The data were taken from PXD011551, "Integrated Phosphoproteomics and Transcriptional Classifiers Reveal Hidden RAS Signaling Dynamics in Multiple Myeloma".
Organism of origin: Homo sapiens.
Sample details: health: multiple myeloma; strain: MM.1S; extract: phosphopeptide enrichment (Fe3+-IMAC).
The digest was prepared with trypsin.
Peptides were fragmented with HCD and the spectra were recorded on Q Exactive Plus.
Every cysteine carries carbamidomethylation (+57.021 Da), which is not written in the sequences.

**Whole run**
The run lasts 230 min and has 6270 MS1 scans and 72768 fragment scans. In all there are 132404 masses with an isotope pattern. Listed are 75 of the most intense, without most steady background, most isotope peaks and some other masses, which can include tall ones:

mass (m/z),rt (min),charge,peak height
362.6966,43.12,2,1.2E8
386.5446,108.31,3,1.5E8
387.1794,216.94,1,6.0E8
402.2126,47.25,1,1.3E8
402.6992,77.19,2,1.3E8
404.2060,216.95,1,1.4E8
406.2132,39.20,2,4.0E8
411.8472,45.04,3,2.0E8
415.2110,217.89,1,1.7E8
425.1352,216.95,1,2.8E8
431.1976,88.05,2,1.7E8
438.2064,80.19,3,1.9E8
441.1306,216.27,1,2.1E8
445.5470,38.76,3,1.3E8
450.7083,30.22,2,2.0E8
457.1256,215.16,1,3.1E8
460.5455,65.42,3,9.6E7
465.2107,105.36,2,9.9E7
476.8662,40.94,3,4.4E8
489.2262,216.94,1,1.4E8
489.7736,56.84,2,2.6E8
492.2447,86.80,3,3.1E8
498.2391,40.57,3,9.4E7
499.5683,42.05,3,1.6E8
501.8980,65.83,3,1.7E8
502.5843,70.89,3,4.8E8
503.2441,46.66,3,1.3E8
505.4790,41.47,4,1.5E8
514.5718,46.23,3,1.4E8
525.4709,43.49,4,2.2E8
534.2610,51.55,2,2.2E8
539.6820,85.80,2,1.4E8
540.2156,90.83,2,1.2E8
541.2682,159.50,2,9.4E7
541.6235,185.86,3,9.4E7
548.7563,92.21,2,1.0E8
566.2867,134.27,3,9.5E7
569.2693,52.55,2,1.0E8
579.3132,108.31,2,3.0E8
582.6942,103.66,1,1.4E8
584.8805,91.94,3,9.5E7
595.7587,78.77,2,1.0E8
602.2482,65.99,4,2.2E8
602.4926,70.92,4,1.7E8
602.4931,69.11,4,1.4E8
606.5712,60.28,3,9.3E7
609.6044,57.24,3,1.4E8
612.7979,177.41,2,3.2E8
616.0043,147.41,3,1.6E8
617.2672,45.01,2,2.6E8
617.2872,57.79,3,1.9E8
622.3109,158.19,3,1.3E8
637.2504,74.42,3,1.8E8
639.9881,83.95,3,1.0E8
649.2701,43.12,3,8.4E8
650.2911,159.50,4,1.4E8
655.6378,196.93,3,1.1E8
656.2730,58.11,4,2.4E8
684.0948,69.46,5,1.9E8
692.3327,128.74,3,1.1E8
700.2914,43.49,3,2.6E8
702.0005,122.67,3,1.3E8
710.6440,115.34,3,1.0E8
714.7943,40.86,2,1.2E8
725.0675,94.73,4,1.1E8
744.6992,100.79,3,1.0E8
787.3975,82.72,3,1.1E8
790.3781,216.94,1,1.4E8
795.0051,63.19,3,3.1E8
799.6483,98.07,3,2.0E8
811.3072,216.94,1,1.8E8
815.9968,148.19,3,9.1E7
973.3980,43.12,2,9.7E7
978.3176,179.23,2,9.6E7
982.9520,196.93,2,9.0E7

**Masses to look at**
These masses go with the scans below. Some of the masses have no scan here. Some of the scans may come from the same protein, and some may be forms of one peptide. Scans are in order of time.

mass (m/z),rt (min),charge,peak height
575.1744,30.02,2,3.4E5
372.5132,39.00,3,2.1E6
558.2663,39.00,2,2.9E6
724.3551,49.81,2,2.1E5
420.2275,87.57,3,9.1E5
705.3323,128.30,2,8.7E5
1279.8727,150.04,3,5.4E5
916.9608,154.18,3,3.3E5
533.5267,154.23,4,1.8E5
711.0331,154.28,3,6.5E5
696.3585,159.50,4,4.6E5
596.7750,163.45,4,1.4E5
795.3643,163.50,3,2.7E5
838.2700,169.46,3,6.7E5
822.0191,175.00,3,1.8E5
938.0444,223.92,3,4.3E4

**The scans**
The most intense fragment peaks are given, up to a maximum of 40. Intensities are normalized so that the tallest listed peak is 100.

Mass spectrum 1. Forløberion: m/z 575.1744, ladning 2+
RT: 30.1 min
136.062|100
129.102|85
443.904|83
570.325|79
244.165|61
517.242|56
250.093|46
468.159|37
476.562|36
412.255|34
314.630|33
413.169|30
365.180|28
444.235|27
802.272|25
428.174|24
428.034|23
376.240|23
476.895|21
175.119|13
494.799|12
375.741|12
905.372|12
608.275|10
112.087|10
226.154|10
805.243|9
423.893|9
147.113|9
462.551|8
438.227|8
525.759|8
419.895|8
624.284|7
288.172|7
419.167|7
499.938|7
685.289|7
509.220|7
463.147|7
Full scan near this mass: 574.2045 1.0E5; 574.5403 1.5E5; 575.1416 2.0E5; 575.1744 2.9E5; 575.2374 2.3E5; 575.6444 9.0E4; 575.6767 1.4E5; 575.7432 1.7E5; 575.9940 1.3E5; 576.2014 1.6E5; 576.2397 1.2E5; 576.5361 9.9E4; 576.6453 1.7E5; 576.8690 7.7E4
First choice: unassigned

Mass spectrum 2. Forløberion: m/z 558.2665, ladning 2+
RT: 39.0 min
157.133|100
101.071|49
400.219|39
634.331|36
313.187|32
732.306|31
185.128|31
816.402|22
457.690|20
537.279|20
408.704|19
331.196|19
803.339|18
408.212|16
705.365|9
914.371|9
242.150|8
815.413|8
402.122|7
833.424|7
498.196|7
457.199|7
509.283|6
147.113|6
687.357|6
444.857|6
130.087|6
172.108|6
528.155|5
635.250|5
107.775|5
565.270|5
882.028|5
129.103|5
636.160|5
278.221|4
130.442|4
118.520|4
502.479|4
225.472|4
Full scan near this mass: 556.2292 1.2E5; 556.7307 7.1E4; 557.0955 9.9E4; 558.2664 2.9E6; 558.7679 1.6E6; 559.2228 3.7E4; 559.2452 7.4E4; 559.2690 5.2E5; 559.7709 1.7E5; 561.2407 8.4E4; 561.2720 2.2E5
First choice: ALQAPHS(+79.97)PSK (confidence 0.99)
Identified fragments:
157.133|100 <a2>
101.071|49 <immonium Q>
400.219|39 <y4-H3PO4>
634.331|36 <y6-H3PO4>
313.187|32 <b3>
732.306|31 <y6>
185.128|31 <b2>
816.402|22 <?>
457.690|20 <y8-NH3^2+>
537.279|20 <y5-H3PO4>
408.704|19 <?>
331.196|19 <y3>
803.339|18 <y7>
408.212|16 <?>
705.365|9 <y7-H3PO4>
914.371|9 <y8-NH3>
242.150|8 <LQ internal>
815.413|8 <?>
402.122|7 <?>
833.424|7 <y8-H3PO4>
498.196|7 <y4>
457.199|7 <y8-H2O^2+>
509.283|6 <prec-H3PO4^2+>
147.113|6 <y1>
687.357|6 <b7-H3PO4>
444.857|6 <?>
130.087|6 <y1-NH3>
172.108|6 <?>
528.155|5 <?>
635.250|5 <y5>
107.775|5 <?>
565.270|5 <?>
882.028|5 <?>
129.103|5 <y1-H2O>
636.160|5 <?>
278.221|4 <?>
130.442|4 <?>
118.520|4 <?>
502.479|4 <?>
225.472|4 <?>

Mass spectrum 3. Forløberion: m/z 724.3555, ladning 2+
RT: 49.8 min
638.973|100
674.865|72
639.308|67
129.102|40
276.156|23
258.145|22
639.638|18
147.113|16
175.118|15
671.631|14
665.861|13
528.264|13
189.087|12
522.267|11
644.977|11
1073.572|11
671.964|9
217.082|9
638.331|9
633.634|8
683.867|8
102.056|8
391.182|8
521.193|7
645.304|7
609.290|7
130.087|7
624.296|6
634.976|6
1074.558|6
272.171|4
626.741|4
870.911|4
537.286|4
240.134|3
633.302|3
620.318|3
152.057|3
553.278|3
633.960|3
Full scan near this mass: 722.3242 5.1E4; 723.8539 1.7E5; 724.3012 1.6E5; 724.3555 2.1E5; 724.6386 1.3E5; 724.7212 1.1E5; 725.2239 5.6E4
First choice: TKRSS(+79.97)VVFADEK as its M+1 isotope (confidence 0.40) / TKRS(+79.97)SVVFADEK as its M+1 isotope (confidence 0.30) / T(+79.97)KRSSVVFADEK as its M+1 isotope (confidence 0.20)
Identified fragments under the best match:
638.973|100 <?>
674.865|72 <prec-H3PO4^2+>
639.308|67 <?>
129.102|40 <y1-H2O>
276.156|23 <y2>
258.145|22 <y2-H2O>
639.638|18 <?>
147.113|16 <y1>
175.118|15 <?>
671.631|14 <?>
665.861|13 <?>
528.264|13 <?>
189.087|12 <?>
522.267|11 <?>
644.977|11 <?>
1073.572|11 <b10-H3PO4>
671.964|9 <?>
217.082|9 <?>
638.331|9 <?>
633.634|8 <?>
683.867|8 <?>
102.056|8 <immonium E>
391.182|8 <y3>
521.193|7 <?>
645.304|7 <?>
609.290|7 <y5>
130.087|7 <y1-NH3>
624.296|6 <?>
634.976|6 <?>
1074.558|6 <?>
272.171|4 <?>
626.741|4 <?>
870.911|4 <?>
537.286|4 <b10-H3PO4^2+>
240.134|3 <?>
633.302|3 <?>
620.318|3 <?>
152.057|3 <?>
553.278|3 <?>
633.960|3 <?>

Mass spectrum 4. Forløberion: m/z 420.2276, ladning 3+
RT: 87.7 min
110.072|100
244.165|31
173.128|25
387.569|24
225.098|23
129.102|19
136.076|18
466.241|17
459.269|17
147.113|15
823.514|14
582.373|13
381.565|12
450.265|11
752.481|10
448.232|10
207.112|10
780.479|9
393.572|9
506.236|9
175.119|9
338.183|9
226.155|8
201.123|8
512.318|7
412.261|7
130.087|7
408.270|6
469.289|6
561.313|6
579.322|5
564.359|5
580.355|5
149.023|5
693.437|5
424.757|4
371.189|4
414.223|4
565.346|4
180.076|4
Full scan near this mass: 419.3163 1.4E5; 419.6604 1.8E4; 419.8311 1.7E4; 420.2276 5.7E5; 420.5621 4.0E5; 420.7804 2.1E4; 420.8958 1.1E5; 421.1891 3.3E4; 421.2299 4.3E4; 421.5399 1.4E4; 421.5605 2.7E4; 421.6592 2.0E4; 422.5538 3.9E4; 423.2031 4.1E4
First choice: HSIAGIIRS(+79.97)PK (confidence 0.99)
Identified fragments:
110.072|100 <immonium H>
244.165|31 <y2>
173.128|25 <SI-CO internal>
387.569|24 <prec-H3PO4^3+>
225.098|23 <b2>
129.102|19 <y1-H2O>
136.076|18 <?>
466.241|17 <b5>
459.269|17 <b9-H3PO4^2+>
147.113|15 <y1>
823.514|14 <y8-H3PO4>
582.373|13 <y5-H3PO4>
381.565|12 <?>
450.265|11 <?>
752.481|10 <y7-H3PO4>
448.232|10 <b5-H2O>
207.112|10 <?>
780.479|9 <?>
393.572|9 <?>
506.236|9 <?>
175.119|9 <?>
338.183|9 <b3>
226.155|8 <y2-H2O>
201.123|8 <SI internal>
512.318|7 <y10-H3PO4^2+>
412.261|7 <y8-H3PO4^2+>
130.087|7 <y1-NH3>
408.270|6 <?>
469.289|6 <y4-H3PO4>
561.313|6 <y10^2+>
579.322|5 <b6>
564.359|5 <?>
580.355|5 <?>
149.023|5 <?>
693.437|5 <?>
424.757|4 <b8^2+>
371.189|4 <?>
414.223|4 <prec-H2O^3+>
565.346|4 <?>
180.076|4 <?>

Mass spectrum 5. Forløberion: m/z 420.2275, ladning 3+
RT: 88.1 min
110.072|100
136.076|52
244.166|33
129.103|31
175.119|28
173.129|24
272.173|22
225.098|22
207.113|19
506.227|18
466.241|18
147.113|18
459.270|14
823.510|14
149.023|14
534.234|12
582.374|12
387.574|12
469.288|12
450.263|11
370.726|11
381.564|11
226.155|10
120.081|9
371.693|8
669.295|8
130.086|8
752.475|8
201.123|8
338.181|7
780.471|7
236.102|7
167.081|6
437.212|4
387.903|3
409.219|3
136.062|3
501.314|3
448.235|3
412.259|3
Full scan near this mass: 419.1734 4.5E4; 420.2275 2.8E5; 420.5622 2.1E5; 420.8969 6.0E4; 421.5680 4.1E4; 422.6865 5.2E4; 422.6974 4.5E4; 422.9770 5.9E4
Same precursor as scan 4 and at about the same time. Shared peaks include scan 4's b2, b3, b5, y1 and y2.
First choice: HSIAGIIRS(+79.97)PK (confidence 0.99)
Identified fragments:
110.072|100 <immonium H>
136.076|52 <?>
244.166|33 <y2>
129.103|31 <y1-H2O>
175.119|28 <?>
173.129|24 <SI-CO internal>
272.173|22 <?>
225.098|22 <b2>
207.113|19 <?>
506.227|18 <?>
466.241|18 <b5>
147.113|18 <y1>
459.270|14 <b9-H3PO4^2+>
823.510|14 <y8-H3PO4>
149.023|14 <?>
534.234|12 <?>
582.374|12 <y5-H3PO4>
387.574|12 <?>
469.288|12 <y4-H3PO4>
450.263|11 <?>
370.726|11 <?>
381.564|11 <?>
226.155|10 <y2-H2O>
120.081|9 <?>
371.693|8 <?>
669.295|8 <?>
130.086|8 <y1-NH3>
752.475|8 <y7-H3PO4>
201.123|8 <SI internal>
338.181|7 <b3>
780.471|7 <?>
236.102|7 <?>
167.081|6 <?>
437.212|4 <?>
387.903|3 <?>
409.219|3 <b4>
136.062|3 <?>
501.314|3 <?>
448.235|3 <b5-H2O>
412.259|3 <y8-H3PO4^2+>

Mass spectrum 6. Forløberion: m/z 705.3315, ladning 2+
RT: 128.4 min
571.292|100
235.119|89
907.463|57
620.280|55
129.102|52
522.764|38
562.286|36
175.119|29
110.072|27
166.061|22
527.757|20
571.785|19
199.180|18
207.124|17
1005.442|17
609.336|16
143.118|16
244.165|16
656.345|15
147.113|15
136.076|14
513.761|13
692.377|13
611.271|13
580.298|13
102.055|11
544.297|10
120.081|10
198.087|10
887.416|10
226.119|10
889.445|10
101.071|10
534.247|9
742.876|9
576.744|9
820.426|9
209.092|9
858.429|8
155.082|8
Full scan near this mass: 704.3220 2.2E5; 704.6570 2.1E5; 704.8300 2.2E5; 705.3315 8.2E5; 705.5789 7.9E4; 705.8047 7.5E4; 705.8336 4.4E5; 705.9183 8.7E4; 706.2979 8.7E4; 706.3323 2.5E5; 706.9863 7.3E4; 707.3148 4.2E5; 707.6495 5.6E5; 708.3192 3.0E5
First choice: GIPHSQT(+79.97)FSSIR (confidence 0.80) / GIPHS(+79.97)QTFSSIR (confidence 0.10)
Identified fragments under the best match:
571.292|100 <y10-H3PO4^2+>
235.119|89 <PH internal>
907.463|57 <y8-H3PO4>
620.280|55 <y10^2+>
129.102|52 <?>
522.764|38 <y9-H3PO4^2+>
562.286|36 <?>
175.119|29 <y1>
110.072|27 <immonium H>
166.061|22 <?>
527.757|20 <?>
571.785|19 <?>
199.180|18 <?>
207.124|17 <PH-CO internal>
1005.442|17 <y8>
609.336|16 <y5>
143.118|16 <a2>
244.165|16 <?>
656.345|15 <prec-H3PO4^2+>
147.113|15 <?>
136.076|14 <?>
513.761|13 <?>
692.377|13 <y6-H3PO4>
611.271|13 <y10-H2O^2+>
580.298|13 <?>
102.055|11 <?>
544.297|10 <?>
120.081|10 <immonium F>
198.087|10 <?>
887.416|10 <?>
226.119|10 <?>
889.445|10 <?>
101.071|10 <immonium Q>
534.247|9 <?>
742.876|9 <?>
576.744|9 <?>
820.426|9 <y7-H3PO4>
209.092|9 <?>
858.429|8 <?>
155.082|8 <?>

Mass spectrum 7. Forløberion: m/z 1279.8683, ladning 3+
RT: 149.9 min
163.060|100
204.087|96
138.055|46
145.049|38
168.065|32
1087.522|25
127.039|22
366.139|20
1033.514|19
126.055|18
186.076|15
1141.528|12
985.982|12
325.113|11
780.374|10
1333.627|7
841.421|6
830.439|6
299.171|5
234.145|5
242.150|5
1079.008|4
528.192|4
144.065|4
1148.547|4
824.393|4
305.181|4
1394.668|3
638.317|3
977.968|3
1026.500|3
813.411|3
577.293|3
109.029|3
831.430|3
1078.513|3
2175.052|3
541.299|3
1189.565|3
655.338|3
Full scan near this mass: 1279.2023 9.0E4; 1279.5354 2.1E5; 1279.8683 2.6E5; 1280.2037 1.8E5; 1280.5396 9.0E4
First choice: LQGLENWGQDPGVSAN(+1864.63)ASK as its M+2 isotope (confidence 0.90)
Identified fragments:
163.060|100 <?>
204.087|96 <HexNAc>
138.055|46 <HexNAc fragment>
145.049|38 <?>
168.065|32 <HexNAc-2H2O>
1087.522|25 <Y1^2+>
127.039|22 <?>
366.139|20 <HexHexNAc>
1033.514|19 <?>
126.055|18 <?>
186.076|15 <HexNAc-H2O>
1141.528|12 <b10>
985.982|12 <Y0^2+>
325.113|11 <?>
780.374|10 <?>
1333.627|7 <?>
841.421|6 <b7>
830.439|6 <y9>
299.171|5 <b3>
234.145|5 <y2>
242.150|5 <b2>
1079.008|4 <?>
528.192|4 <Hex2HexNAc>
144.065|4 <HexNAc fragment>
1148.547|4 <?>
824.393|4 <b7-NH3>
305.181|4 <y3>
1394.668|3 <b13>
638.317|3 <b6-NH3>
977.968|3 <?>
1026.500|3 <b9>
813.411|3 <y9-NH3>
577.293|3 <y6>
109.029|3 <?>
831.430|3 <?>
1078.513|3 <?>
2175.052|3 <?>
541.299|3 <b5>
1189.565|3 <?>
655.338|3 <b6>

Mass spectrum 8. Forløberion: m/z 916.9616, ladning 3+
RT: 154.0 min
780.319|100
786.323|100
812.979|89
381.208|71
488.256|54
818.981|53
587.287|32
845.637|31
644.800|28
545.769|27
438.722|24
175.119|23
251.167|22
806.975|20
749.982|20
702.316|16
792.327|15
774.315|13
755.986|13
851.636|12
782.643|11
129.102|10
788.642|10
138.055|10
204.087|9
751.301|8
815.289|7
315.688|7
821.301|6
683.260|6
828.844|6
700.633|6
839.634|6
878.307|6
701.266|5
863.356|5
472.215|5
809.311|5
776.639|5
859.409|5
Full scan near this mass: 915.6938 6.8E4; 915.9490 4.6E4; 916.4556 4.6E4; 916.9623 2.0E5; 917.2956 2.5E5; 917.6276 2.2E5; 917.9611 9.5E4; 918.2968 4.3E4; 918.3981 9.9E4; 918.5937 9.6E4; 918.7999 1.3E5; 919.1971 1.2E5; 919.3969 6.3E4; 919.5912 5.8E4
First choice: EEGRCS(+79.97)S(+79.97)S(+79.97)DDDT(+79.97)DVDMEGLRR (confidence 0.98)
Identified fragments:
780.319|100 <?>
786.323|100 <?>
812.979|89 <?>
381.208|71 <y6^2+>
488.256|54 <y8^2+>
818.981|53 <?>
587.287|32 <y10-H3PO4^2+>
845.637|31 <?>
644.800|28 <y11-H3PO4^2+>
545.769|27 <y9^2+>
438.722|24 <y7^2+>
175.119|23 <y1>
251.167|22 <y4^2+>
806.975|20 <?>
749.982|20 <?>
702.316|16 <y12-H3PO4^2+>
792.327|15 <?>
774.315|13 <?>
755.986|13 <?>
851.636|12 <?>
782.643|11 <?>
129.102|10 <?>
788.642|10 <?>
138.055|10 <?>
204.087|9 <?>
751.301|8 <y12^2+>
815.289|7 <?>
315.688|7 <y5^2+>
821.301|6 <?>
683.260|6 <?>
828.844|6 <?>
700.633|6 <?>
839.634|6 <?>
878.307|6 <?>
701.266|5 <b6-H3PO4>
863.356|5 <?>
472.215|5 <b4>
809.311|5 <?>
776.639|5 <?>
859.409|5 <y7-NH3>

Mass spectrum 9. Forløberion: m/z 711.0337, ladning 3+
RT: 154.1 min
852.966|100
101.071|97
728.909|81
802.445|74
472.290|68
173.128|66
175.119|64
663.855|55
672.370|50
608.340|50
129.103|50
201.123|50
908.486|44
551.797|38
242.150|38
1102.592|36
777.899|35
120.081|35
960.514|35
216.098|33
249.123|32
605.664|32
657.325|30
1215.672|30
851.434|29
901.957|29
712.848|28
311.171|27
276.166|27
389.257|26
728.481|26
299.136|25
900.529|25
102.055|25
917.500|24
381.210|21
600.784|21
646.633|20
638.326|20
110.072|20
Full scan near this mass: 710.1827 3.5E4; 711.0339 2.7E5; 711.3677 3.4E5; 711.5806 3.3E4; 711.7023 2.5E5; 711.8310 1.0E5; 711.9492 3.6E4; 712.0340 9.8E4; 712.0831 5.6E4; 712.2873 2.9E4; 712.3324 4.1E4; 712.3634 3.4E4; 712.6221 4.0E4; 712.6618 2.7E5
First choice: LSQTFLQLSDGDKKT(+79.97)LTR (confidence 0.95) / LSQTFLQLSDGDKKTLT(+79.97)R (confidence 0.05)
Identified fragments under the best match:
852.966|100 <y15-H3PO4^2+>
101.071|97 <immonium Q>
728.909|81 <y13-H3PO4^2+>
802.445|74 <y14-H3PO4^2+>
472.290|68 <y4-H3PO4>
173.128|66 <a2>
175.119|64 <y1>
663.855|55 <?>
672.370|50 <b6-H2O>
608.340|50 <y11-H3PO4^2+>
129.103|50 <?>
201.123|50 <b2>
908.486|44 <?>
551.797|38 <y10-H3PO4^2+>
242.150|38 <LQ internal>
1102.592|36 <y10-H3PO4>
777.899|35 <y13^2+>
120.081|35 <immonium F>
960.514|35 <y17-H3PO4^2+>
216.098|33 <SQ internal>
249.123|32 <TF internal>
605.664|32 <?>
657.325|30 <y11^2+>
1215.672|30 <y11-H3PO4>
851.434|29 <y14^2+>
901.957|29 <y15^2+>
712.848|28 <y12-NH3^2+>
311.171|27 <b3-H2O>
276.166|27 <y2>
389.257|26 <?>
728.481|26 <y6-H3PO4>
299.136|25 <?>
900.529|25 <y8-H3PO4>
102.055|25 <?>
917.500|24 <?>
381.210|21 <?>
600.784|21 <y10^2+>
646.633|20 <?>
638.326|20 <?>
110.072|20 <?>

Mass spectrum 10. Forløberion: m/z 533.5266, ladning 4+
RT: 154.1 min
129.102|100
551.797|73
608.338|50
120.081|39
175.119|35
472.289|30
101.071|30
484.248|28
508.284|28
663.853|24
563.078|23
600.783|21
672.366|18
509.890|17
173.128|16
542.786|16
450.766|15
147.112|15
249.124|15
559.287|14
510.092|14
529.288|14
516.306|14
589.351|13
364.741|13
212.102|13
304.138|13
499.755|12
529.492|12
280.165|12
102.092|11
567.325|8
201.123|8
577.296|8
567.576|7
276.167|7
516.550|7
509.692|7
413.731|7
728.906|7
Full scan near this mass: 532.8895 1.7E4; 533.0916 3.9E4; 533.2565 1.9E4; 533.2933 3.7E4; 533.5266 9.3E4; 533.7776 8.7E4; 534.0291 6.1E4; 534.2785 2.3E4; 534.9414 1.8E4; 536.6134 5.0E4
Same neutral mass as scan 9, in a different charge state and at about the same time. The peaks in common include that scan's b2, y1, y2 and y10^2+.
First choice: LSQTFLQLSDGDKKT(+79.97)LTR (confidence 0.95)
Identified fragments:
129.102|100 <?>
551.797|73 <y10-H3PO4^2+>
608.338|50 <y11-H3PO4^2+>
120.081|39 <immonium F>
175.119|35 <y1>
472.289|30 <y4-H3PO4>
101.071|30 <immonium Q>
484.248|28 <?>
508.284|28 <y9-H3PO4^2+>
663.853|24 <?>
563.078|23 <?>
600.783|21 <y10^2+>
672.366|18 <b6-H2O>
509.890|17 <?>
173.128|16 <a2>
542.786|16 <?>
450.766|15 <y8-H3PO4^2+>
147.112|15 <?>
249.124|15 <TF internal>
559.287|14 <b5-H2O>
510.092|14 <?>
529.288|14 <?>
516.306|14 <?>
589.351|13 <?>
364.741|13 <y6-H3PO4^2+>
212.102|13 <?>
304.138|13 <?>
499.755|12 <y8^2+>
529.492|12 <?>
280.165|12 <?>
102.092|11 <?>
567.325|8 <?>
201.123|8 <b2>
577.296|8 <b5>
567.576|7 <?>
276.167|7 <y2>
516.550|7 <?>
509.692|7 <?>
413.731|7 <y6^2+>
728.906|7 <y13-H3PO4^2+>

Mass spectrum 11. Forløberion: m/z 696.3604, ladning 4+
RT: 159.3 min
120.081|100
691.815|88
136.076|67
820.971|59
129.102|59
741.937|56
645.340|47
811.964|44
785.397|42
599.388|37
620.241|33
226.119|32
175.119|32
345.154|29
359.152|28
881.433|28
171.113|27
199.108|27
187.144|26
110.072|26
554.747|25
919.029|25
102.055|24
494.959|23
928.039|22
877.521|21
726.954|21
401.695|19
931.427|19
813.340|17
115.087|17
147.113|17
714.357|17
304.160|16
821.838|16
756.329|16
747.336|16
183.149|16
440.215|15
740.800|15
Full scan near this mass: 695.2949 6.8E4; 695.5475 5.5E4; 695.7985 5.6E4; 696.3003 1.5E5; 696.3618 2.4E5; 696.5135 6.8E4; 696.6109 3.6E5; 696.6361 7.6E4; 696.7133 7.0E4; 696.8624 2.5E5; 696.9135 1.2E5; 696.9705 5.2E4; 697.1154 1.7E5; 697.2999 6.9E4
First choice: KASS(+79.97)PS(+79.97)PLTIGTPESQRKPSIILSK (confidence 0.55) / KAS(+79.97)S(+79.97)PSPLTIGTPESQRKPSIILSK (confidence 0.20) / KAS(+79.97)SPS(+79.97)PLTIGTPESQRKPSIILSK (confidence 0.15)
Identified fragments under the best match:
120.081|100 <?>
691.815|88 <?>
136.076|67 <?>
820.971|59 <y15^2+>
129.102|59 <y1-H2O>
741.937|56 <y13^2+>
645.340|47 <?>
811.964|44 <y15-H2O^2+>
785.397|42 <?>
599.388|37 <?>
620.241|33 <b6-H3PO4>
226.119|32 <?>
175.119|32 <?>
345.154|29 <?>
359.152|28 <b7-H3PO4^2+>
881.433|28 <?>
171.113|27 <?>
199.108|27 <?>
187.144|26 <?>
110.072|26 <?>
554.747|25 <?>
919.029|25 <y17-H2O^2+>
102.055|24 <immonium E>
494.959|23 <y13^3+>
928.039|22 <y17^2+>
877.521|21 <y16^2+>
726.954|21 <?>
401.695|19 <?>
931.427|19 <b9-H3PO4>
813.340|17 <?>
115.087|17 <?>
147.113|17 <y1>
714.357|17 <?>
304.160|16 <?>
821.838|16 <?>
756.329|16 <?>
747.336|16 <?>
183.149|16 <?>
440.215|15 <?>
740.800|15 <?>

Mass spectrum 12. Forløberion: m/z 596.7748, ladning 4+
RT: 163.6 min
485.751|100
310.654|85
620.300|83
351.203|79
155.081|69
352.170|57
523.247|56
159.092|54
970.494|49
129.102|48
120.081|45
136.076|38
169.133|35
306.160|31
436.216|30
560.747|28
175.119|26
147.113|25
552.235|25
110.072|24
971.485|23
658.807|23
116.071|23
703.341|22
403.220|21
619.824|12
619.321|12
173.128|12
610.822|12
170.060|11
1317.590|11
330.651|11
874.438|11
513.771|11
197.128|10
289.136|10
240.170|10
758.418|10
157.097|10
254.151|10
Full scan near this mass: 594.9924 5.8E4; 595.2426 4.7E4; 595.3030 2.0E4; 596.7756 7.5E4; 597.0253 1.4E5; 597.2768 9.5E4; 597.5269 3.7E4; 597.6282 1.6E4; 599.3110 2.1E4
First choice: WFKDHYQDPVPGIT(+79.97)PSSSSR (confidence 0.90)
Identified fragments:
485.751|100 <y10-H3PO4^2+>
310.654|85 <y6^2+>
620.300|83 <y6>
351.203|79 <PVPG internal>
155.081|69 <PG internal>
352.170|57 <y7-H3PO4^2+>
523.247|56 <y5>
159.092|54 <immonium W>
970.494|49 <y10-H3PO4>
129.102|48 <?>
120.081|45 <immonium F>
136.076|38 <immonium Y>
169.133|35 <PV-CO internal>
306.160|31 <a2>
436.216|30 <y4>
560.747|28 <b8^2+>
175.119|26 <y1>
147.113|25 <?>
552.235|25 <b8-NH3^2+>
110.072|24 <immonium H>
971.485|23 <?>
658.807|23 <b10^2+>
116.071|23 <?>
703.341|22 <y7-H3PO4>
403.220|21 <?>
619.824|12 <?>
619.321|12 <?>
173.128|12 <?>
610.822|12 <?>
170.060|11 <?>
1317.590|11 <?>
330.651|11 <?>
874.438|11 <?>
513.771|11 <?>
197.128|10 <PV internal>
289.136|10 <?>
240.170|10 <?>
758.418|10 <?>
157.097|10 <?>
254.151|10 <VPG internal>

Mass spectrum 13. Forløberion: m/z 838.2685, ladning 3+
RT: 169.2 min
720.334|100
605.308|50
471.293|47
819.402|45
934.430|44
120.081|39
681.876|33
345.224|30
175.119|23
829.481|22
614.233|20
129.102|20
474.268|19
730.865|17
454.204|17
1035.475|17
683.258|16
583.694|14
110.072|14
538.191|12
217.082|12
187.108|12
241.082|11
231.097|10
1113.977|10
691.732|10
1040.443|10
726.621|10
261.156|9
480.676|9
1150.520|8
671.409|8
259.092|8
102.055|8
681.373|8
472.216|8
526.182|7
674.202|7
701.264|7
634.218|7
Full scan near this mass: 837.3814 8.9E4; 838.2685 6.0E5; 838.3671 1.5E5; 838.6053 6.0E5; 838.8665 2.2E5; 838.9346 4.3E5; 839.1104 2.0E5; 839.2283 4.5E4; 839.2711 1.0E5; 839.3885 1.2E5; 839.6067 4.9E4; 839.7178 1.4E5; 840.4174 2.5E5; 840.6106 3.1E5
First choice: EEGRCS(+79.97)S(+79.97)S(+79.97)DDDTDVDMEGLR (confidence 0.90)
Identified fragments:
720.334|100 <y6>
605.308|50 <y5>
471.293|47 <?>
819.402|45 <y7>
934.430|44 <y8>
120.081|39 <?>
681.876|33 <?>
345.224|30 <y3>
175.119|23 <y1>
829.481|22 <?>
614.233|20 <b5-H2O>
129.102|20 <?>
474.268|19 <y4>
730.865|17 <?>
454.204|17 <b4-H2O>
1035.475|17 <y9>
683.258|16 <?>
583.694|14 <?>
110.072|14 <?>
538.191|12 <?>
217.082|12 <DT internal>
187.108|12 <?>
241.082|11 <b2-H2O>
231.097|10 <a2>
1113.977|10 <?>
691.732|10 <?>
1040.443|10 <?>
726.621|10 <?>
261.156|9 <?>
480.676|9 <?>
1150.520|8 <?>
671.409|8 <?>
259.092|8 <b2>
102.055|8 <a1>
681.373|8 <?>
472.216|8 <b4>
526.182|7 <?>
674.202|7 <?>
701.264|7 <b6-H3PO4>
634.218|7 <?>

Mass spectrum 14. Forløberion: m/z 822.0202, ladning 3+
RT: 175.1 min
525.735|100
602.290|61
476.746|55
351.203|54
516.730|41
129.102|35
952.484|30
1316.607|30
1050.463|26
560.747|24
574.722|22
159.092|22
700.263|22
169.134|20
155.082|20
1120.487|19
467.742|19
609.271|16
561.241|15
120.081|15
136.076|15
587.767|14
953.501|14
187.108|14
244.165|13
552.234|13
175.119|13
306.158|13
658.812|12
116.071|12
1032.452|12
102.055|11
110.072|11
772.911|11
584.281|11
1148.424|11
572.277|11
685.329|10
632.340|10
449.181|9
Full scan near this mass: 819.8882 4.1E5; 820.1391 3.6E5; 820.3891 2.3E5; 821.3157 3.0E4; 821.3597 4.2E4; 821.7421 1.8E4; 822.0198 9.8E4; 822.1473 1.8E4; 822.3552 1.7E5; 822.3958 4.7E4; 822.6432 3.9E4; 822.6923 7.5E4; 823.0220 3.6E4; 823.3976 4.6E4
First choice: WFKDHYQDPVPGIT(+79.97)PSSSS(+79.97)R (confidence 0.30) / WFKDHYQDPVPGIT(+79.97)PS(+79.97)SSSR (confidence 0.20) / WFKDHYQDPVPGIT(+79.97)PSS(+79.97)SSR (confidence 0.20) / WFKDHYQDPVPGIT(+79.97)PSSS(+79.97)SR (confidence 0.15)
Identified fragments under the best match:
525.735|100 <y10-H3PO4^2+>
602.290|61 <y6-H3PO4>
476.746|55 <?>
351.203|54 <PVPG internal>
516.730|41 <?>
129.102|35 <?>
952.484|30 <?>
1316.607|30 <b10>
1050.463|26 <y10-H3PO4>
560.747|24 <b8^2+>
574.722|22 <y10^2+>
159.092|22 <immonium W>
700.263|22 <y6>
169.134|20 <?>
155.082|20 <PG internal>
1120.487|19 <b8>
467.742|19 <?>
609.271|16 <b9^2+>
561.241|15 <?>
120.081|15 <immonium F>
136.076|15 <immonium Y>
587.767|14 <?>
953.501|14 <?>
187.108|14 <?>
244.165|13 <?>
552.234|13 <b8-NH3^2+>
175.119|13 <y1>
306.158|13 <a2>
658.812|12 <b10^2+>
116.071|12 <?>
1032.452|12 <?>
102.055|11 <?>
110.072|11 <immonium H>
772.911|11 <?>
584.281|11 <?>
1148.424|11 <y10>
572.277|11 <?>
685.329|10 <?>
632.340|10 <?>
449.181|9 <PGIT(+79.97) internal>

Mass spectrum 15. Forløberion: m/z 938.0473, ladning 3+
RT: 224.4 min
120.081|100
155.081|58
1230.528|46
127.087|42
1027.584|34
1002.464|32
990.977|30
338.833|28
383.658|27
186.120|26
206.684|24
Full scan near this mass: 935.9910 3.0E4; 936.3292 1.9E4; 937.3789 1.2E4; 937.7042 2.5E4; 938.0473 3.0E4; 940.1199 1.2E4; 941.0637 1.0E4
First choice: no confident match

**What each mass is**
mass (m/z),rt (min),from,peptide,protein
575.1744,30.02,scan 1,unknown,-
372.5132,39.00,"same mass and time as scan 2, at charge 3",ALQAPHS(+79.97)PSK,PBXIP1
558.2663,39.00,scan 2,ALQAPHS(+79.97)PSK,PBXIP1
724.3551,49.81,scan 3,TKRSS(+79.97)VVFADEK as its M+1 isotope (site uncertain),DOCK2
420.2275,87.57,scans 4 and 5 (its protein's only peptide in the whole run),HSIAGIIRS(+79.97)PK,FER (rests on one peptide)
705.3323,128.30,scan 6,GIPHSQT(+79.97)FSSIR (site uncertain),SLAIN1
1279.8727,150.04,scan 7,LQGLENWGQDPGVSAN(+1864.63)ASK as its M+2 isotope,PBXIP1
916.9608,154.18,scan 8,EEGRCS(+79.97)S(+79.97)S(+79.97)DDDT(+79.97)DVDMEGLRR,PBXIP1
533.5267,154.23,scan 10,LSQTFLQLSDGDKKT(+79.97)LTR,DOCK2
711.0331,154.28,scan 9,LSQTFLQLSDGDKKT(+79.97)LTR (site uncertain),DOCK2
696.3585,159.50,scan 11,KASS(+79.97)PS(+79.97)PLTIGTPESQRKPSIILSK (site uncertain),DCP1A
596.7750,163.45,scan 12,WFKDHYQDPVPGIT(+79.97)PSSSSR,SUPT6H
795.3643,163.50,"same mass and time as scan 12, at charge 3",WFKDHYQDPVPGIT(+79.97)PSSSSR,SUPT6H
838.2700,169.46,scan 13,EEGRCS(+79.97)S(+79.97)S(+79.97)DDDTDVDMEGLR,PBXIP1
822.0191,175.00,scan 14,WFKDHYQDPVPGIT(+79.97)PSSSS(+79.97)R (site uncertain),SUPT6H
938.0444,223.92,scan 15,unknown,-

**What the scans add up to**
- Scans 2, 7, 8 and 13: 4 peptides of Pre-B-cell leukemia transcription factor-interacting protein 1 (PBXIP1, Q96AQ6). These scans cover residues 37-46, 141-161 and 440-458 of its 731 residues.
- Scans 3, 9 and 10: 2 peptides of Dedicator of cytokinesis protein 2 (DOCK2, Q92608). These scans cover residues 1702-1713 and 1783-1800 of its 1830 residues.